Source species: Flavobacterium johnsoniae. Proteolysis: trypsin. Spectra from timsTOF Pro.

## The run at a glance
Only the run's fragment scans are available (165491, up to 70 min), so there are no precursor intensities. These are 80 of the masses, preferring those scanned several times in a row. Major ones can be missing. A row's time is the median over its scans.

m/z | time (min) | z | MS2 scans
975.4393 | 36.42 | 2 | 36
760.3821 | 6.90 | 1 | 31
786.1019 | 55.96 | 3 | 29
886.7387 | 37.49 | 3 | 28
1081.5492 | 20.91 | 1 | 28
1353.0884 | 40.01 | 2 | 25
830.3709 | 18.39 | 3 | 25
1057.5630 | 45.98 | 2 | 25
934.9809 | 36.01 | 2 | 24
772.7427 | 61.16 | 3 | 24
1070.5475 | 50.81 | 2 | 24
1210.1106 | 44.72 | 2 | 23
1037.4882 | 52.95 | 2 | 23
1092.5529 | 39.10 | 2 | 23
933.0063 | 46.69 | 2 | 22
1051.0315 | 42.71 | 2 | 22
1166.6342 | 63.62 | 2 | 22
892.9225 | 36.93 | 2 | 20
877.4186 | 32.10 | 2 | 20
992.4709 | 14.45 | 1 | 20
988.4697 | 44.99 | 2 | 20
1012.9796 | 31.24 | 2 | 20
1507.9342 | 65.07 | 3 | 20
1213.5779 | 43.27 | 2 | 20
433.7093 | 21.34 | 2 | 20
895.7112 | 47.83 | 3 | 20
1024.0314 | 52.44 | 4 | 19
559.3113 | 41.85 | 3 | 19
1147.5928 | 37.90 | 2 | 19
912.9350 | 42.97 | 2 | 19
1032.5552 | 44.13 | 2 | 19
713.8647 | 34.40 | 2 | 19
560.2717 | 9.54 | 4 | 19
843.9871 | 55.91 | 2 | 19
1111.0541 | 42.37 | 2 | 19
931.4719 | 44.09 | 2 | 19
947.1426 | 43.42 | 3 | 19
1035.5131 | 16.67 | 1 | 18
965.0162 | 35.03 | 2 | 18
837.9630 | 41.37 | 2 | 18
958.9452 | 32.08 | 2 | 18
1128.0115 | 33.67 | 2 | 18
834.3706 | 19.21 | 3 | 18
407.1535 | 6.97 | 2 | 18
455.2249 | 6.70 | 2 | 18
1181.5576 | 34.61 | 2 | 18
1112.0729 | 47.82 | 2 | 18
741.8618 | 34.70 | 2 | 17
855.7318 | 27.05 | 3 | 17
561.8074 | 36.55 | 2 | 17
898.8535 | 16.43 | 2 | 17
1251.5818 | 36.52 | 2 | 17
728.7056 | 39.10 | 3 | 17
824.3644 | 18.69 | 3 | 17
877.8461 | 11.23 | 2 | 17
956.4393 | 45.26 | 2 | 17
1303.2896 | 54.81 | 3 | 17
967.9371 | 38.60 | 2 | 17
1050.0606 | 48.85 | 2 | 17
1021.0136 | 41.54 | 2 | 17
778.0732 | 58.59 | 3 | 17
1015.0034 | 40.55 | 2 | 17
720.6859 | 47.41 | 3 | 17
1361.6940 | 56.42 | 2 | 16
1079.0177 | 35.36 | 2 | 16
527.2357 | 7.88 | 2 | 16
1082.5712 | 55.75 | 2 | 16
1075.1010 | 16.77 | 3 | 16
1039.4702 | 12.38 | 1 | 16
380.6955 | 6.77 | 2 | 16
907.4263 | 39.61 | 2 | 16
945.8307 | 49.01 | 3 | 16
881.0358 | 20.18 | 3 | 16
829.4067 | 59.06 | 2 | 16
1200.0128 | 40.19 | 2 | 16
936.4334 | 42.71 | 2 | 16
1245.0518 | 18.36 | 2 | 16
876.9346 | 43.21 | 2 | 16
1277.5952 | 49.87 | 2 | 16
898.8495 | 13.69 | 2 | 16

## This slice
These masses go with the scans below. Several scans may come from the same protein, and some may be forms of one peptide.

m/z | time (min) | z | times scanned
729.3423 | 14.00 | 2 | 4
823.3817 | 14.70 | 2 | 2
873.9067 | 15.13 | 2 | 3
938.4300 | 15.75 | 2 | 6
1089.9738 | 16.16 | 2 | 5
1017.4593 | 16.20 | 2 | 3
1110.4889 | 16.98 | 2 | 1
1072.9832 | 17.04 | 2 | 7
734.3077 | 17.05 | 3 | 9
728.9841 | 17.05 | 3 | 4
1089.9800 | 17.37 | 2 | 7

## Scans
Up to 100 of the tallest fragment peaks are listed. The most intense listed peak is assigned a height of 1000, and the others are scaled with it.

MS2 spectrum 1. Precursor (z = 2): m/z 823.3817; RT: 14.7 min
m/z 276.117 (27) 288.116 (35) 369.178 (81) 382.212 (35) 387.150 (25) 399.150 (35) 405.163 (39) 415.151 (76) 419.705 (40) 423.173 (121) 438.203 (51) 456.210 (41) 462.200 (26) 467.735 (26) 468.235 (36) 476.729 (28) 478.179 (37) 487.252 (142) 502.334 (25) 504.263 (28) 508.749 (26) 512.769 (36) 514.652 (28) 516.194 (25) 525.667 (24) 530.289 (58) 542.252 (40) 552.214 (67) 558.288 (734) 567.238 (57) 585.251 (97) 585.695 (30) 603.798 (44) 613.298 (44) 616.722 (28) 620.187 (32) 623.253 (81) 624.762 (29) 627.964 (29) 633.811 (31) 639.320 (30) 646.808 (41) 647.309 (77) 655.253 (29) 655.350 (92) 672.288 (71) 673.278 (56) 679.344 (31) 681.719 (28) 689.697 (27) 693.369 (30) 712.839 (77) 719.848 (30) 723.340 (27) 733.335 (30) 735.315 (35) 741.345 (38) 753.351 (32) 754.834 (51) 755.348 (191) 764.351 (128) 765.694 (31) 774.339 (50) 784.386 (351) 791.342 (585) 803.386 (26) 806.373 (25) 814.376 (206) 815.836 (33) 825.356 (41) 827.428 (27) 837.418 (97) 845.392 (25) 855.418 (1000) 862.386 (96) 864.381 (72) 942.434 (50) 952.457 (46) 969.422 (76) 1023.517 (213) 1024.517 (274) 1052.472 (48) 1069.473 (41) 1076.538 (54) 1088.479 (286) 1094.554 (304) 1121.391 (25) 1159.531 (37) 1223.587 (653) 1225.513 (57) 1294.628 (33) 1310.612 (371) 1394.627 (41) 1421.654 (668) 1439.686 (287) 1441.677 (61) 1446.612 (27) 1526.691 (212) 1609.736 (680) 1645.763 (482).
Leading candidate: KAEGTAPEAPAAESEST (confident, 99%)
From: Large ribosomal subunit protein bL17 (rplQ, A5FN14)
Peak labels: y4 (423.173), y5 (552.214), y6 (623.253), y8 (791.342), y9 (862.386), y11 (1088.479), y12 (1159.531), y15 (1446.612), b5 (487.252), b6 (558.288), b7 (655.350), b8 (784.386), b9 (855.418), b10 (952.457), b11 (1023.517), b12 (1094.554), b13 (1223.587), b14 (1310.612), b15 (1439.686), b16 (1526.691), y4-H2O (405.163), b4-NH3 (369.178), b9-H2O (837.418), b9-NH3^2 (419.705), b10-H2O^2 (467.735), b10-NH3^2 (468.235), b12-H2O (1076.538), b14-H2O^2 (646.808), b14-NH3^2 (647.309), b15-H2O (1421.654), b16-H2O^2 (754.834), b16-NH3^2 (755.348), a9 (827.428), precursor-H2O^2 (814.376), precursor (1645.763), int. PAAES (456.210), int. PAAESE (585.251)

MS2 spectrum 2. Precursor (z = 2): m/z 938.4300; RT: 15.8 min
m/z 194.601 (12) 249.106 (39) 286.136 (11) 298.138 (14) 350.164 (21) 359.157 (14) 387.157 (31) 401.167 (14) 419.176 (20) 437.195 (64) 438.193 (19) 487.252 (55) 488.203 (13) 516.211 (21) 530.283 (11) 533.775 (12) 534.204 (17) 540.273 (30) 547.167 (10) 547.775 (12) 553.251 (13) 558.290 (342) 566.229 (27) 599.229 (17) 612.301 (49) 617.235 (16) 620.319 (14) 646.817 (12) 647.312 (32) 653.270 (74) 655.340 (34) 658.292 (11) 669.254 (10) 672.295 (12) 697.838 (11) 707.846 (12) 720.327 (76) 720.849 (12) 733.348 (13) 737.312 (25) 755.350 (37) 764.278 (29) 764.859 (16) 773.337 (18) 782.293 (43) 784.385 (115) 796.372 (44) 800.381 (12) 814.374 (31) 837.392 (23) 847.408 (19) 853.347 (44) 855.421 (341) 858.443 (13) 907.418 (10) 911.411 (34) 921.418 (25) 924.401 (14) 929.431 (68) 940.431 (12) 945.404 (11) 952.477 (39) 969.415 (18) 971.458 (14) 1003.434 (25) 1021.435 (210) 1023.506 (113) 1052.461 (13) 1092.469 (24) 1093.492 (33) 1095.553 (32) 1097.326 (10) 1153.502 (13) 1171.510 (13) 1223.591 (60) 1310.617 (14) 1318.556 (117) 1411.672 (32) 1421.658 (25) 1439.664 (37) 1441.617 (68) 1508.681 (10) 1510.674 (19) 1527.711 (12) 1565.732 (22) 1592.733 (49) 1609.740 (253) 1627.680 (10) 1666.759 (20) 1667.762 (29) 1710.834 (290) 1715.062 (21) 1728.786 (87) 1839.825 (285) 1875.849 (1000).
Relative to scan 1, this peptide measures about 230.10 Da heavier. Recurring here: scan 1's b7, b8, b9, b10, b11, b13, b14 and b15. Moved by the same mass: scan 1's y4 to 653.270 (y6 here), y5 to 782.293 (y7 here), y6 to 853.347 (y8 here), y8 to 1021.435 (y10 here), y9 to 1092.469 (y11 here).
Leading candidate: KAEGTAPEAPAAESESTTE (confident, 99%)
From: Large ribosomal subunit protein bL17 (rplQ, A5FN14)
Peak labels: y2 (249.106), y4 (437.195), y5 (566.229), y6 (653.270), y7 (782.293), y8 (853.347), y10 (1021.435), y11 (1092.469), y13 (1318.556), b5 (487.252), b6 (558.290), b7 (655.340), b8 (784.385), b9 (855.421), b10 (952.477), b11 (1023.506), b12^2 (547.775), b13 (1223.591), b13^2 (612.301), b14 (1310.617), b15 (1439.664), b15^2 (720.327), b17^2 (814.374), b18 (1728.786), y4-H2O (419.176), y10-H2O (1003.434), b6-H2O (540.273), b14-H2O^2 (646.817), b14-NH3^2 (647.312), b15-H2O (1421.658), b16-H2O (1508.681), b16-NH3^2 (755.350), b17-H2O (1609.740), a15 (1411.672), precursor-H2O^2 (929.431), precursor (1875.849), int. APE (298.138), int. AEGT (359.157)

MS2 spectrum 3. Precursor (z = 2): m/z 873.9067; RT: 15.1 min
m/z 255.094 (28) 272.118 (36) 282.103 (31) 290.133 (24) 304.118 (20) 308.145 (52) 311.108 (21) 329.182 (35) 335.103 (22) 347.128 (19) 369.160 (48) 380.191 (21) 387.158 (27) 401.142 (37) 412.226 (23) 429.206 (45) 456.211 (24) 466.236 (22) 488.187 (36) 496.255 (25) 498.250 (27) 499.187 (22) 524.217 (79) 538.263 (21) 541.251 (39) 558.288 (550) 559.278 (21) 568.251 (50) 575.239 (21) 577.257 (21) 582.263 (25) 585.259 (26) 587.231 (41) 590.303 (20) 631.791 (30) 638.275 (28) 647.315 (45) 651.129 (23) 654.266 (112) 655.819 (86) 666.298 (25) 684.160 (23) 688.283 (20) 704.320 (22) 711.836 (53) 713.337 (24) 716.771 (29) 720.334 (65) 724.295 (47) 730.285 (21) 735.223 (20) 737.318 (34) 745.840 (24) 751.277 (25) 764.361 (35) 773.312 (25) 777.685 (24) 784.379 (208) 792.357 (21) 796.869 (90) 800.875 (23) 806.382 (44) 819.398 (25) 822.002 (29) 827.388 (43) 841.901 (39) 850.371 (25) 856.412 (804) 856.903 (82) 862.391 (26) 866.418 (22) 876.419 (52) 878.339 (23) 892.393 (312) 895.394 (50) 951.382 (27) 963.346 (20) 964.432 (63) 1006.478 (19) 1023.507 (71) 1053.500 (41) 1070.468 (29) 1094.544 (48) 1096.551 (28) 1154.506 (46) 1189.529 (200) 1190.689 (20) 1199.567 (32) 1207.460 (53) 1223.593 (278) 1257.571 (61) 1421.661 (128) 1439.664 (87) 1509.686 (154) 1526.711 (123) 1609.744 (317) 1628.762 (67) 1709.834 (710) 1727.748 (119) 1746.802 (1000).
Compared with scan 1, the neutral mass is about 101.05 Da heavier. Recurring here: scan 1's b6, b8, b11, b12, b13, b15 and b16. Shifted by that mass: scan 1's y4 to 524.217 (y5 here), y6 to 724.295 (y7 here), y8 to 892.393 (y9 here), y11 to 1189.529 (y12 here).
Leading candidate: KAEGTAPEAPAAESESTT (confident, 99%)
From: Large ribosomal subunit protein bL17 (rplQ, A5FN14)
Peak labels: y3 (308.145), y5 (524.217), y7 (724.295), y9 (892.393), y12 (1189.529), b3 (329.182), b6 (558.288), b8 (784.379), b11 (1023.507), b12 (1094.544), b13 (1223.593), b14^2 (655.819), b15 (1439.664), b15^2 (720.334), b16 (1526.711), y3-H2O (290.133), b6-NH3 (541.251), b11-NH3 (1006.478), b15-H2O (1421.661), b15-NH3^2 (711.836), b16-NH3 (1509.686), b17-H2O (1609.744), precursor (1746.802), int. PAAES (456.211)

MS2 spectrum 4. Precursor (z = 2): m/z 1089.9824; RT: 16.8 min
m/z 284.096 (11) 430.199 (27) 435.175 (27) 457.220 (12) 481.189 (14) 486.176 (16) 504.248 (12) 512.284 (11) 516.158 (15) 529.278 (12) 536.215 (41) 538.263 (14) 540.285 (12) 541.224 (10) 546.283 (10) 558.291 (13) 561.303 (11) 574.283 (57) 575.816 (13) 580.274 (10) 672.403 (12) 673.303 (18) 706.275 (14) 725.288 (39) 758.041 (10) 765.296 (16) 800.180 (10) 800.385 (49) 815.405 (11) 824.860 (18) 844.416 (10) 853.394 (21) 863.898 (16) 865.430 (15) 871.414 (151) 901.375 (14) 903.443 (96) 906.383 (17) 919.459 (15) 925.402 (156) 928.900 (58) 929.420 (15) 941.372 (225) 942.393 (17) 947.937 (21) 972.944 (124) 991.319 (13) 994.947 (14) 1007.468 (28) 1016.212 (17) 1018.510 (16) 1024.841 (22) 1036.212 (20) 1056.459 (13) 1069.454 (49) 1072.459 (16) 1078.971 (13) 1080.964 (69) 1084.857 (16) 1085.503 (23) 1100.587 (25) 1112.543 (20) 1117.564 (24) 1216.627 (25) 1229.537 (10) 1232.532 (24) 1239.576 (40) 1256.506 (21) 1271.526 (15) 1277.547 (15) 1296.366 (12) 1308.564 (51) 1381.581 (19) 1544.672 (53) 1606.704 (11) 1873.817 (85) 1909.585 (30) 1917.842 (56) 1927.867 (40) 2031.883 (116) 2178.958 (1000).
Leading candidate: KAEGTAP[+15.9949]EAPAAESESTTEASE (doubtful, 35%); something unlisted (leaning, 65%)
From: Large ribosomal subunit protein bL17 (rplQ, A5FN14), if the peptide is right
Peak labels: y4 (435.175), y5 (536.215), y13 (1308.564), b6 (558.291), b8 (800.385), b9 (871.414), b13 (1239.576), b19 (1873.817), b20^2 (972.944), b21 (2031.883), y7-H2O (706.275), b6-H2O (540.285), b9-H2O (853.394), b18-H2O^2 (863.898), b19-NH3^2 (928.900), b20-NH3 (1927.867), precursor-H2O^2 (1080.964), precursor (2178.958)

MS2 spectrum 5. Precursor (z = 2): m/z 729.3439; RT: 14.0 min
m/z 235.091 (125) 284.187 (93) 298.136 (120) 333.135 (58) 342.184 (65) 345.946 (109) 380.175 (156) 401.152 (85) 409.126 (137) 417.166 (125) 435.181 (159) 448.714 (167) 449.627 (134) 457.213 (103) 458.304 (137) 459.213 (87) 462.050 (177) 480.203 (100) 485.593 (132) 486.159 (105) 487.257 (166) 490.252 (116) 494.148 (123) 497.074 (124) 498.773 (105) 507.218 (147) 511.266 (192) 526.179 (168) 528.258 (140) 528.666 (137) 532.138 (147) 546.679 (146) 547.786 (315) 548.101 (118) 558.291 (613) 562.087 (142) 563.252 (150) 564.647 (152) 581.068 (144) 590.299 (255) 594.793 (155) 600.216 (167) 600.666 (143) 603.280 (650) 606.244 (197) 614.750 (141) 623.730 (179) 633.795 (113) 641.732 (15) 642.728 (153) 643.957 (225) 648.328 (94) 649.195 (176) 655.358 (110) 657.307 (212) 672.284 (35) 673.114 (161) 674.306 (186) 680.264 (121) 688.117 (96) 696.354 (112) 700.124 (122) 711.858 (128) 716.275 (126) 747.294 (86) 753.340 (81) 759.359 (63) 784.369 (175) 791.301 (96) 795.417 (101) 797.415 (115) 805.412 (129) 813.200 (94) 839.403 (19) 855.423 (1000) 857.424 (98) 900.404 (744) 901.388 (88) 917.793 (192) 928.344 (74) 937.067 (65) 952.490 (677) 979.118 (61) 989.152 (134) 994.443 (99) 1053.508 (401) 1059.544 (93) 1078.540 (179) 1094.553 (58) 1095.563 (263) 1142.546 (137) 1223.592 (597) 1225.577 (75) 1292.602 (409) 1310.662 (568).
Against scan 1, the neutral mass is about 188.08 Da lighter. Shared peaks include that scan's b5, b6, b8, b9, b12 and b13. Moved by the same mass: scan 1's y4 to 235.091 (y2 here), y6 to 435.181 (y4 here), y9 to 674.306 (y7 here), y11 to 900.404 (y9 here).
Leading candidate: KAEGTAPEAPAAESE (confident, 98%)
From: Large ribosomal subunit protein bL17 (rplQ, A5FN14)
Peak labels: y2 (235.091), y4 (435.181), y7 (674.306), y9 (900.404), b5 (487.257), b6 (558.291), b8 (784.369), b9 (855.423), b10 (952.490), b12 (1094.553), b12^2 (547.786), b13 (1223.592), y4-H2O (417.166), b14-H2O (1292.602)

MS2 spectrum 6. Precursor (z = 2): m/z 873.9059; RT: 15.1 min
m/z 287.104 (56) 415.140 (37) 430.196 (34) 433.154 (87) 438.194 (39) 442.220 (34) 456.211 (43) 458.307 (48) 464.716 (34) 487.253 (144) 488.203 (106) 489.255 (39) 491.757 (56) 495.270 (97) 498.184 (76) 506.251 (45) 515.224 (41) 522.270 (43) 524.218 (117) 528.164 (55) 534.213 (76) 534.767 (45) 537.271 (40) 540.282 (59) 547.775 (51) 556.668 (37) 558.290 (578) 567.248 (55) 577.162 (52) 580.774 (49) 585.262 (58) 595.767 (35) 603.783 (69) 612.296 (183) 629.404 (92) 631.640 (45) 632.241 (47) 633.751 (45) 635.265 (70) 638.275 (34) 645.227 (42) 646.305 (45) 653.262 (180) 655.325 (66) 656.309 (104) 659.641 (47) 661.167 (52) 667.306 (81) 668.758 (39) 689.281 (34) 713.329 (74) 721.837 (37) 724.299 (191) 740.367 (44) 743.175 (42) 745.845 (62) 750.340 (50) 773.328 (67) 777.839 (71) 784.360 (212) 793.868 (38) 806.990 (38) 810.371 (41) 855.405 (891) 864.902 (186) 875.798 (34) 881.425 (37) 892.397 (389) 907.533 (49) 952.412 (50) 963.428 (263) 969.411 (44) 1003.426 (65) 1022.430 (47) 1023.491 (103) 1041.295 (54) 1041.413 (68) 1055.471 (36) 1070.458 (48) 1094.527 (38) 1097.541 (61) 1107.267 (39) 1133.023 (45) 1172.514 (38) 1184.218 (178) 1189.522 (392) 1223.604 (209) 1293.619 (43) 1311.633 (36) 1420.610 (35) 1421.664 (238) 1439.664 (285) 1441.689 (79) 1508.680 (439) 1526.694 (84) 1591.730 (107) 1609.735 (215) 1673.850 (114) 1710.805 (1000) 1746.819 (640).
Same precursor as scan 3 and at about the same time. Shared peaks include scan 3's b12, b13, b15, b16, y5, y7, y9 and y12.
Leading candidate: KAEGTAPEAPAAESESTT (confident, 99%)
From: Large ribosomal subunit protein bL17 (rplQ, A5FN14)
Peak labels: y5 (524.218), y6 (653.262), y7 (724.299), y9 (892.397), y10 (963.428), y12 (1189.522), b5 (487.253), b6 (558.290), b9 (855.405), b11 (1023.491), b12 (1094.527), b12^2 (547.775), b13 (1223.604), b13^2 (612.296), b15 (1439.664), b16 (1526.694), b6-H2O (540.282), b13-NH3^2 (603.783), b14-NH3 (1293.619), b15-H2O (1421.664), b16-H2O (1508.680), b17-H2O (1609.735), precursor-H2O^2 (864.902), int. ESES (433.154), int. PAAES (456.211)

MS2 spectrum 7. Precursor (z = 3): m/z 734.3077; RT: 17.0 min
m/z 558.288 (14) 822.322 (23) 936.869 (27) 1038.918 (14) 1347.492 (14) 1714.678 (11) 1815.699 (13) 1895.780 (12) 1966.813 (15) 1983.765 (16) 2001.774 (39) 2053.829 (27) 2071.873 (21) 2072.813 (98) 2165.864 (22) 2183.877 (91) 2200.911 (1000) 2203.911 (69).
Leading candidate: KAEGTAPEAPAAESESTTEASE and a calcium ion in place of two protons (+37.947 Da), position not fixed by the fragments (tentative, 40%); something unlisted (tentative, 60%)
From: Large ribosomal subunit protein bL17 (rplQ, A5FN14), if the peptide is right
Peak labels: y17 (1714.678), y18 (1815.699), y20 (2001.774), y21 (2072.813), b6 (558.288), b19 (1895.780), b20 (1966.813), b21 (2053.829), y20-H2O (1983.765), precursor (2200.911)

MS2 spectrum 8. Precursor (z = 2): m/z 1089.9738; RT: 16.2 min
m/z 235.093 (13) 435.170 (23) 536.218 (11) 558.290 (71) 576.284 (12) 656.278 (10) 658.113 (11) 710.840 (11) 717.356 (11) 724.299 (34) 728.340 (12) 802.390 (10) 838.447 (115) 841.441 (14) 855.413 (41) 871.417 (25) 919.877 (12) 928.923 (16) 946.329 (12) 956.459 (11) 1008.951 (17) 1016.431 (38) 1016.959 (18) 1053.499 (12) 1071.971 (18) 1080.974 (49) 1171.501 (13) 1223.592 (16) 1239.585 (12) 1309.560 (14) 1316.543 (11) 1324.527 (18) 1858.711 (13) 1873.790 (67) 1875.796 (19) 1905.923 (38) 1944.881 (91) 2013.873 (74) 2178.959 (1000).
Leading candidate: KAEGTAPEAP[+15.9949]AAESESTTEASE (doubtful, 30%); KAEGTAP[+15.9949]EAPAAESESTTEASE (doubtful, 5%); something unlisted (leaning, 65%)
The doubt is over which residue is modified.
From: Large ribosomal subunit protein bL17 (rplQ, A5FN14), if the peptide is right
Peak labels (first sequence): y2 (235.093), y4 (435.170), y5 (536.218), y7 (724.299), y13 (1324.527), b6 (558.290), b9 (855.413), b13 (1239.585), b15^2 (728.340), b20 (1944.881), b19-NH3^2 (928.923), b21-H2O (2013.873), precursor-H2O^2 (1080.974), precursor (2178.959)

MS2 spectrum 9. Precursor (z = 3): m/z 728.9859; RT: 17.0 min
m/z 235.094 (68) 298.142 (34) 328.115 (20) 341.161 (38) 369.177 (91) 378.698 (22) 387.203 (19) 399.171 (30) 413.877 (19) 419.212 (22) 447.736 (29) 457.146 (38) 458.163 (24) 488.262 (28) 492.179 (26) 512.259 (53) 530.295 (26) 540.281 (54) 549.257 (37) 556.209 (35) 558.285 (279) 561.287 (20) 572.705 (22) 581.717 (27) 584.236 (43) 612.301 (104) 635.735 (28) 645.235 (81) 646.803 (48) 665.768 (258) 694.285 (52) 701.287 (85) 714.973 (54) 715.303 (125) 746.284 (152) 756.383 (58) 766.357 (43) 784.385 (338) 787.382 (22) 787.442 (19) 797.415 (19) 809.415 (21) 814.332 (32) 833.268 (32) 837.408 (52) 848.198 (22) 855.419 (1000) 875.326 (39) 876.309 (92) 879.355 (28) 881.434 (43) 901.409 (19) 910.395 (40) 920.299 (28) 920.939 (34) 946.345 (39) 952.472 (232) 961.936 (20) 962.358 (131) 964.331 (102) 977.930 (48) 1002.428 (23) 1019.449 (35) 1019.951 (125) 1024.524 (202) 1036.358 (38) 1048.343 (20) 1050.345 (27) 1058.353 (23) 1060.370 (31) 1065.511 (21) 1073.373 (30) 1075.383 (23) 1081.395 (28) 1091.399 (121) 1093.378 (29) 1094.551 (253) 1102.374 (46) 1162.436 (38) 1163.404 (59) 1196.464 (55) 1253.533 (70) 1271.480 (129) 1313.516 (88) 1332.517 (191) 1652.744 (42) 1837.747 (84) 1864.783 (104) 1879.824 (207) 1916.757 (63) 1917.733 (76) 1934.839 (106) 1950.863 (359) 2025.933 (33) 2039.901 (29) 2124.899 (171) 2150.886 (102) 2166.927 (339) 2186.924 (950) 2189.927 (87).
Compared with scan 2, this peptide measures about 309.09 Da heavier. Shared peaks include that scan's b6, b8, b9, b10 and b13^2. Moved by the same mass: that scan's y4 to 746.284 (y7 here), y5 to 875.326 (y8 here), y6 to 962.358 (y9 here), y7 to 1091.399 (y10 here), y8 to 1162.436 (y11 here).
Leading candidate: KAEGTAPEAPAAESESTTEASE and a sodium ion in place of a proton (+21.982 Da), position not fixed by the fragments (fairly confident, 90%)
From: Large ribosomal subunit protein bL17 (rplQ, A5FN14)
Peak labels: y2 (235.094), y7 (746.284), y8 (875.326), y9 (962.358), y10 (1091.399), y11 (1162.436), b6 (558.285), b8 (784.385), b9 (855.419), b10 (952.472), b11^2 (512.259), b12 (1094.551), b13^2 (612.301), b19 (1879.824), b20 (1950.863), b21^2 (1019.449), b4-NH3 (369.177), b6-H2O (540.281), b9-H2O (837.408), b9-H2O^2 (419.212), b14-H2O^2 (646.803), a6 (530.295), int. APE (298.142)

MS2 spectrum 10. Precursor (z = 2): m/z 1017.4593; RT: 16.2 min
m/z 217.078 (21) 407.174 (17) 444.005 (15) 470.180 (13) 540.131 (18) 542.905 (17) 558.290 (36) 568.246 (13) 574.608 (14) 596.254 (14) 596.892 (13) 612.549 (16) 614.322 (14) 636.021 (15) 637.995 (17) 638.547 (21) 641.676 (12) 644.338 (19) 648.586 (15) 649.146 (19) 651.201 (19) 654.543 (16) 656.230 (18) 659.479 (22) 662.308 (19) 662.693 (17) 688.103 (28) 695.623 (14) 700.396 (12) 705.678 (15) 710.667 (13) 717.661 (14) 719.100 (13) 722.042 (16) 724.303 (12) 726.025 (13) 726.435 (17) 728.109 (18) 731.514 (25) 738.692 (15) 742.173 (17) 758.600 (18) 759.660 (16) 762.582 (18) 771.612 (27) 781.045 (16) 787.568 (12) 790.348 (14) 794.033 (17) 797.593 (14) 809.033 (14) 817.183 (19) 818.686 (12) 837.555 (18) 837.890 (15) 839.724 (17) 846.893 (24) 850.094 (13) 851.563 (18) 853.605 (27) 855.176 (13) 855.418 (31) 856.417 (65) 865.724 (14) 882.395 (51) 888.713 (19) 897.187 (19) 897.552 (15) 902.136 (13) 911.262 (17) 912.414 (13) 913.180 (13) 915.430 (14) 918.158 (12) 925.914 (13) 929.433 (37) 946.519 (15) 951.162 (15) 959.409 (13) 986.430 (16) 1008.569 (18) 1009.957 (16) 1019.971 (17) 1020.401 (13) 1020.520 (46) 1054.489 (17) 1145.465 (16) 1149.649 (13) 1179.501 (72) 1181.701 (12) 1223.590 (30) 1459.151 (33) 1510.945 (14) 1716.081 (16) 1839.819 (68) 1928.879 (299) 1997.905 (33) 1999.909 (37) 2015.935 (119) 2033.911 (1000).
Relative to scan 2, this peptide measures about 158.06 Da heavier. Recurring here: that scan's b6, b9 and b13. Moved by the same mass: that scan's y2 to 407.174 (y4 here), y5 to 724.303 (y7 here), y10 to 1179.501 (y12 here).
Leading candidate: KAEGTAPEAPAAESESTTEAS (tentative, 55%); something unlisted (tentative, 45%)
From: Large ribosomal subunit protein bL17 (rplQ, A5FN14), if the peptide is right
Peak labels: y4 (407.174), y7 (724.303), y12 (1179.501), b6 (558.290), b9 (855.418), b13 (1223.590), b19^2 (929.433), b20 (1928.879), b19-H2O (1839.819), precursor (2033.911)

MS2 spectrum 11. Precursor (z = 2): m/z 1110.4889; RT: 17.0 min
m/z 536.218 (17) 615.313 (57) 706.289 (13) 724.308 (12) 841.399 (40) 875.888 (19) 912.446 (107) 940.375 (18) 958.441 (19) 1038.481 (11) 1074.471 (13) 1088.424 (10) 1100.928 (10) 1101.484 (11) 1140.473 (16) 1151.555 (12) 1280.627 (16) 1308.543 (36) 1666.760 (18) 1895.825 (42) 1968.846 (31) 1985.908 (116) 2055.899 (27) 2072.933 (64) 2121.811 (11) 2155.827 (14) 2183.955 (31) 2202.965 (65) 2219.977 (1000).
Leading candidate: K[+57.0215]AEGTAPEAPAAESESTTEASE (doubtful, 25%); [+57.0215]-KAEGTAPEAPAAESESTTEASE (doubtful, 10%); something unlisted (leaning, 65%)
The doubt is over which residue is modified.
From: Large ribosomal subunit protein bL17 (rplQ, A5FN14), if the peptide is right
Peak labels (first sequence): y5 (536.218), y7 (724.308), y9 (940.375), y11 (1140.473), y13 (1308.543), b6 (615.313), b8 (841.399), b9 (912.446), b12 (1151.555), b13 (1280.627), b20 (1985.908), b21 (2072.933), y7-H2O (706.289), b17-H2O (1666.760), b20-NH3 (1968.846), b21-NH3 (2055.899), precursor-H2O^2 (1101.484), precursor (2219.977)

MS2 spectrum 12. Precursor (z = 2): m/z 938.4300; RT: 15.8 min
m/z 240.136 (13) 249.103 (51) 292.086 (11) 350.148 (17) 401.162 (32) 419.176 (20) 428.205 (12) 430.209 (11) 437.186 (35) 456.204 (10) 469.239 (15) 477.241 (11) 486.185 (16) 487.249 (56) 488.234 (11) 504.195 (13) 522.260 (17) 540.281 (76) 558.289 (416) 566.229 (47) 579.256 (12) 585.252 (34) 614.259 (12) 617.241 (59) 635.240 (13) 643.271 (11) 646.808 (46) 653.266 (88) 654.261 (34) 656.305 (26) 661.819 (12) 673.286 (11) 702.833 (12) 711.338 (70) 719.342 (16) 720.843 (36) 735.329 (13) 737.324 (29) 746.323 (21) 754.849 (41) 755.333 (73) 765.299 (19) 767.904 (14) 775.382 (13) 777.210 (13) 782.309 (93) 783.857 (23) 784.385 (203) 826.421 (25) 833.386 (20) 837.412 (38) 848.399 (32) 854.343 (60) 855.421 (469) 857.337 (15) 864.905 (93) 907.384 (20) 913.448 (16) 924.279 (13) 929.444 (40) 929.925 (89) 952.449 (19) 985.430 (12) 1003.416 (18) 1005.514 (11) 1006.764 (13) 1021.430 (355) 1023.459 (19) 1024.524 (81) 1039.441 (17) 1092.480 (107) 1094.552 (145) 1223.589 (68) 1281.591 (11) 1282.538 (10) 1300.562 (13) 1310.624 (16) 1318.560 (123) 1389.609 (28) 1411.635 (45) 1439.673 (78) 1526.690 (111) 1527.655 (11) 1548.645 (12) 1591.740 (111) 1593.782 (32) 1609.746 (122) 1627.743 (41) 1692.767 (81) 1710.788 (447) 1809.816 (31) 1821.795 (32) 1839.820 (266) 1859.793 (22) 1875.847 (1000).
The same precursor as scan 2 and at about the same time. Recurring here: scan 2's b15, y4, y5, y6, y7, y10, y11 and y13.
Leading candidate: KAEGTAPEAPAAESESTTE (confident, 99%)
From: Large ribosomal subunit protein bL17 (rplQ, A5FN14)
Peak labels: y4 (437.186), y5 (566.229), y6 (653.266), y7 (782.309), y10 (1021.430), y11 (1092.480), y13 (1318.560), y14 (1389.609), b5 (487.249), b6 (558.289), b8 (784.385), b9 (855.421), b12 (1094.552), b13 (1223.589), b14 (1310.624), b15 (1439.673), b16 (1526.690), b17 (1627.743), b18^2 (864.905), y4-H2O (419.176), y6-H2O (635.240), y10-H2O (1003.416), y13-H2O (1300.562), b5-H2O (469.239), b6-H2O (540.281), b9-H2O (837.412), b11-H2O (1005.514), b14-H2O^2 (646.808), b15-H2O^2 (711.338), b16-H2O^2 (754.849), b16-NH3^2 (755.333), b17-H2O (1609.746), b18-H2O (1710.788), precursor-NH3^2 (929.925), precursor (1875.847), int. APA (240.136), int. PAAESE (585.252)

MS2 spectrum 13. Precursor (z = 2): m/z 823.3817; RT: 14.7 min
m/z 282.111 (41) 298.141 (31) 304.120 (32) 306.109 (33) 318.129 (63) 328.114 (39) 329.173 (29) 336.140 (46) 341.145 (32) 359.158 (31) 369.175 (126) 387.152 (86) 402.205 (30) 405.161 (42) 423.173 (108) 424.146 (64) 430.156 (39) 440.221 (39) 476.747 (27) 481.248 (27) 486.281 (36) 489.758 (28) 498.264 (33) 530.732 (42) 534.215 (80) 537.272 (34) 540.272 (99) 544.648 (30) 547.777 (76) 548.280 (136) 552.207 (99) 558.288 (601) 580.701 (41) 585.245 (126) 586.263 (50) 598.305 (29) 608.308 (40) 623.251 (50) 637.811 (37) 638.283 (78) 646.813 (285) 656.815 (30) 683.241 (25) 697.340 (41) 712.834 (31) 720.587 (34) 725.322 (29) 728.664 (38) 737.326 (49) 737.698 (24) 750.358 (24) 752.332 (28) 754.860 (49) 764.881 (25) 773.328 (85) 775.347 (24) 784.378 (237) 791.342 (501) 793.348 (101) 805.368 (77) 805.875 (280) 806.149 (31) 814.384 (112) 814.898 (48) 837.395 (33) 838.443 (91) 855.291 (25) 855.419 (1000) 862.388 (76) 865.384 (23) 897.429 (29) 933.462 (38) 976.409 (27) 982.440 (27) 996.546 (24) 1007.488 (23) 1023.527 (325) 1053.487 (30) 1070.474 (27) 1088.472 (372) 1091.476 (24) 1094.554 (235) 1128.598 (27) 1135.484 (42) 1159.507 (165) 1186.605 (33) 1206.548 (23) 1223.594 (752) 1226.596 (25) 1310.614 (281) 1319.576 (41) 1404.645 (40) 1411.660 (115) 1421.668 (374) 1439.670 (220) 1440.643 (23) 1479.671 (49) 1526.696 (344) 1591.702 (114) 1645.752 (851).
Same precursor as scan 1 and at about the same time. Recurring here: scan 1's b16, y4, y5, y6, y8, y9, y11 and y12.
Leading candidate: KAEGTAPEAPAAESEST (confident, 99%)
From: Large ribosomal subunit protein bL17 (rplQ, A5FN14)
Peak labels: y3 (336.140), y4 (423.173), y5 (552.207), y6 (623.251), y8 (791.342), y9 (862.388), y11 (1088.472), y12 (1159.507), b6 (558.288), b8 (784.378), b9 (855.419), b10^2 (476.747), b11 (1023.527), b12 (1094.554), b12^2 (547.777), b13 (1223.594), b14 (1310.614), b15 (1439.670), b16 (1526.696), y3-H2O (318.129), y4-H2O (405.161), y8-H2O (773.328), y11-H2O (1070.474), b4-NH3 (369.175), b6-H2O (540.272), b9-H2O (837.395), b13-NH3 (1206.548), b14-H2O^2 (646.813), b15-H2O (1421.668), b16-H2O^2 (754.860), a15 (1411.660), precursor-H2O^2 (814.384), precursor (1645.752), int. APE (298.141), int. AEGT (359.158)

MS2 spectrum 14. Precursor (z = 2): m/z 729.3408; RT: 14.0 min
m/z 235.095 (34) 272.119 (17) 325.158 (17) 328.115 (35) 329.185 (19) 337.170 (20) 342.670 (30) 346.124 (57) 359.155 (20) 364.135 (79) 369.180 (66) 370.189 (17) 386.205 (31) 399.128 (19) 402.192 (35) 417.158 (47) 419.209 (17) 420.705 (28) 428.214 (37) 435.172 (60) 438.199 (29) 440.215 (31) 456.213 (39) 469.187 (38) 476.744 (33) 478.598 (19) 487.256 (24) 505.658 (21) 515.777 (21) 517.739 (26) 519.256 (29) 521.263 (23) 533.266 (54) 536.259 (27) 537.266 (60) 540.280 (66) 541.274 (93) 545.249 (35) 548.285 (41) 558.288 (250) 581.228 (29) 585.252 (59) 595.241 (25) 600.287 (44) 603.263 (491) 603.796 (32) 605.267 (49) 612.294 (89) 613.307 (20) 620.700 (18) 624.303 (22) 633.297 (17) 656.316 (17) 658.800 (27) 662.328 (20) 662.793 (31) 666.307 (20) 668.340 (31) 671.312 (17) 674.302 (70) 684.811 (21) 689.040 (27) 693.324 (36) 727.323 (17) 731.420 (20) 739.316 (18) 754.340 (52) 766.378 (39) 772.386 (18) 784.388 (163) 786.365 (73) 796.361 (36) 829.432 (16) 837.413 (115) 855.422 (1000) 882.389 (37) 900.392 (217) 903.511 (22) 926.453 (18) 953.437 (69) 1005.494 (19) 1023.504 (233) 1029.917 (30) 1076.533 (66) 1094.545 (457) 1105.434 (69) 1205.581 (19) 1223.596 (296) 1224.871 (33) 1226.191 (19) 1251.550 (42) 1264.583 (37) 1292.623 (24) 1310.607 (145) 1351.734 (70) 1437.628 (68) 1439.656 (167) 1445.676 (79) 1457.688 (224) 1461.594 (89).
The same precursor as scan 5 and at about the same time. Shared peaks include scan 5's b6, b9, b12, b13, y2, y4, y7 and y9.
Leading candidate: KAEGTAPEAPAAESE (confident, 99%)
From: Large ribosomal subunit protein bL17 (rplQ, A5FN14)
Peak labels: y2 (235.095), y3 (364.135), y4 (435.172), y6 (603.263), y7 (674.302), y9 (900.392), b3 (329.185), b4 (386.205), b5 (487.256), b6 (558.288), b8 (784.388), b9 (855.422), b9^2 (428.214), b10^2 (476.744), b11 (1023.504), b12 (1094.545), b13 (1223.596), b13^2 (612.294), b14 (1310.607), y3-H2O (346.124), y4-H2O (417.158), y6-H2O (585.252), y9-H2O (882.389), y10-H2O (953.437), b4-NH3 (369.180), b6-H2O (540.280), b8-H2O (766.378), b9-H2O (837.413), b9-H2O^2 (419.209), b11-H2O (1005.494), b12-H2O (1076.533), b13-H2O (1205.581), b13-NH3^2 (603.796), b14-H2O (1292.623), int. AEGT (359.155), int. PAAES (456.213), int. PEAPAA (537.266)

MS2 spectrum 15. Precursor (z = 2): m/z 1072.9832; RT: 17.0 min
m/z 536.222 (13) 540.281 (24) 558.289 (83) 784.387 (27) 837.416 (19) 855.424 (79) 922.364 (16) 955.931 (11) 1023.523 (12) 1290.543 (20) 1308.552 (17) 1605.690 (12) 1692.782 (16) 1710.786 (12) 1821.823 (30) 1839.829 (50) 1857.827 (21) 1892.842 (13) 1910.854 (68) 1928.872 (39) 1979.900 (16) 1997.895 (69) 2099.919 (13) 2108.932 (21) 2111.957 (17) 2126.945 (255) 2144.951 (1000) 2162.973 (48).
Leading candidate: unidentified

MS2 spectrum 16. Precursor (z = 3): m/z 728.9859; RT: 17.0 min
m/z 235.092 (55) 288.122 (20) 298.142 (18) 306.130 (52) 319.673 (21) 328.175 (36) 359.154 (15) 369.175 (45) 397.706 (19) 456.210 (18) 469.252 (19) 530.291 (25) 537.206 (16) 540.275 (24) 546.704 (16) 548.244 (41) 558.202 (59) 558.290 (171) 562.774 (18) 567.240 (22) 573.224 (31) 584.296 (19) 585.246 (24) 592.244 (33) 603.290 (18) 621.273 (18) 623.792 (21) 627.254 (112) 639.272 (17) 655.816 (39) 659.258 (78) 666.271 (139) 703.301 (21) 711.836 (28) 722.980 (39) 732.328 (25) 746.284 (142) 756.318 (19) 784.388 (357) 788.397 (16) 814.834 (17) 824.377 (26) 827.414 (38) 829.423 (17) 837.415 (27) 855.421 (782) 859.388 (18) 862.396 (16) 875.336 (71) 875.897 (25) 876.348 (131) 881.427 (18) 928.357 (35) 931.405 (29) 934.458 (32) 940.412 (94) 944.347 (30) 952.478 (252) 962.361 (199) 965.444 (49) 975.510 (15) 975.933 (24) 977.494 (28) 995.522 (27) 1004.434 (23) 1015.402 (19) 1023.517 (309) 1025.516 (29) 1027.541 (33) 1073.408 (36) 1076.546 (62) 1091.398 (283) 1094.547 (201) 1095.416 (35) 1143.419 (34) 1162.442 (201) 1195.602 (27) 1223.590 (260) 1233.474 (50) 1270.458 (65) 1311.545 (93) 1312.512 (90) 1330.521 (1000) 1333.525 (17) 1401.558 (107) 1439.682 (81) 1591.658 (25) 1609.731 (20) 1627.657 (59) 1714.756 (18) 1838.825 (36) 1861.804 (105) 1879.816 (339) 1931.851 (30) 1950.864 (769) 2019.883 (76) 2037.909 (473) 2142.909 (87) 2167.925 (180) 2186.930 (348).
The same precursor as scan 9 and at about the same time. Shared peaks include that scan's b19, b20, y2, y7, y8, y9, y10 and y11.
Leading candidate: KAEGTAPEAPAAESESTTEASE + a sodium ion in place of a proton (+21.982 Da) (site open) (fairly confident, 90%)
From: Large ribosomal subunit protein bL17 (rplQ, A5FN14)
Peak labels: y2 (235.092), y3 (306.130), y5 (558.202), y6 (659.258), y7 (746.284), y8 (875.336), y9 (962.361), y10 (1091.398), y11 (1162.442), y12 (1233.474), y13 (1330.521), y14 (1401.558), y16 (1627.657), b6 (558.290), b7^2 (328.175), b8 (784.388), b9 (855.421), b10 (952.478), b11 (1023.517), b12 (1094.547), b13 (1223.590), b14^2 (655.816), b15 (1439.682), b19 (1879.816), b19^2 (940.412), b20 (1950.864), b20^2 (975.933), b21 (2037.909), y3-H2O (288.122), y9-H2O (944.347), y10-H2O (1073.408), y13-H2O (1312.512), b4-NH3 (369.175), b6-H2O (540.275), b9-H2O (837.415), b10-H2O (934.458), b12-H2O (1076.546), b13-H2O^2 (603.290), b15-NH3^2 (711.836), b17-H2O (1609.731), b19-H2O (1861.804), b19-H2O^2 (931.405), b21-H2O (2019.883), a6 (530.291), a11 (995.522), a13 (1195.602), precursor-H2O^3 (722.980), int. APE (298.142), int. AEGT (359.154), int. PAAES (456.210)

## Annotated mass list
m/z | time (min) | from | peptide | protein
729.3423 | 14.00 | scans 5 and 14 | KAEGTAPEAPAAESE | rplQ
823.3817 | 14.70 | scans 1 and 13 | KAEGTAPEAPAAESEST | rplQ
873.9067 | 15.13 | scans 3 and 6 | KAEGTAPEAPAAESESTT | rplQ
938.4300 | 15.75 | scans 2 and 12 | KAEGTAPEAPAAESESTTE | rplQ
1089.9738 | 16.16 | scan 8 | KAEGTAPEAP[+15.9949]AAESESTTEASE (only a guess) | rplQ, if the peptide is right
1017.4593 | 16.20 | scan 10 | KAEGTAPEAPAAESESTTEAS (uncertain) | rplQ, if the peptide is right
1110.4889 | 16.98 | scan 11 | K[+57.0215]AEGTAPEAPAAESESTTEASE (only a guess) | rplQ, if the peptide is right
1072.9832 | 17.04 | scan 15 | unknown | -
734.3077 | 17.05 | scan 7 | KAEGTAPEAPAAESESTTEASE plus a calcium ion in place of two protons (+37.947 Da), site not determined (only a guess) | rplQ, if the peptide is right
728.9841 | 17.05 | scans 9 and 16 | KAEGTAPEAPAAESESTTEASE plus a sodium ion in place of a proton (+21.982 Da), site not determined | rplQ
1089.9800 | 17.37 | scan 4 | KAEGTAP[+15.9949]EAPAAESESTTEASE (only a guess) | rplQ, if the peptide is right

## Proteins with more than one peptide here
- Scans 1, 2, 3, 5, 6, 9, 12, 13, 14 and 16: 5 peptides of Large ribosomal subunit protein bL17 (rplQ, A5FN14). These scans cover residues 142-163 of its 163 residues. Scans 4, 7, 8, 10 and 11 may belong here too.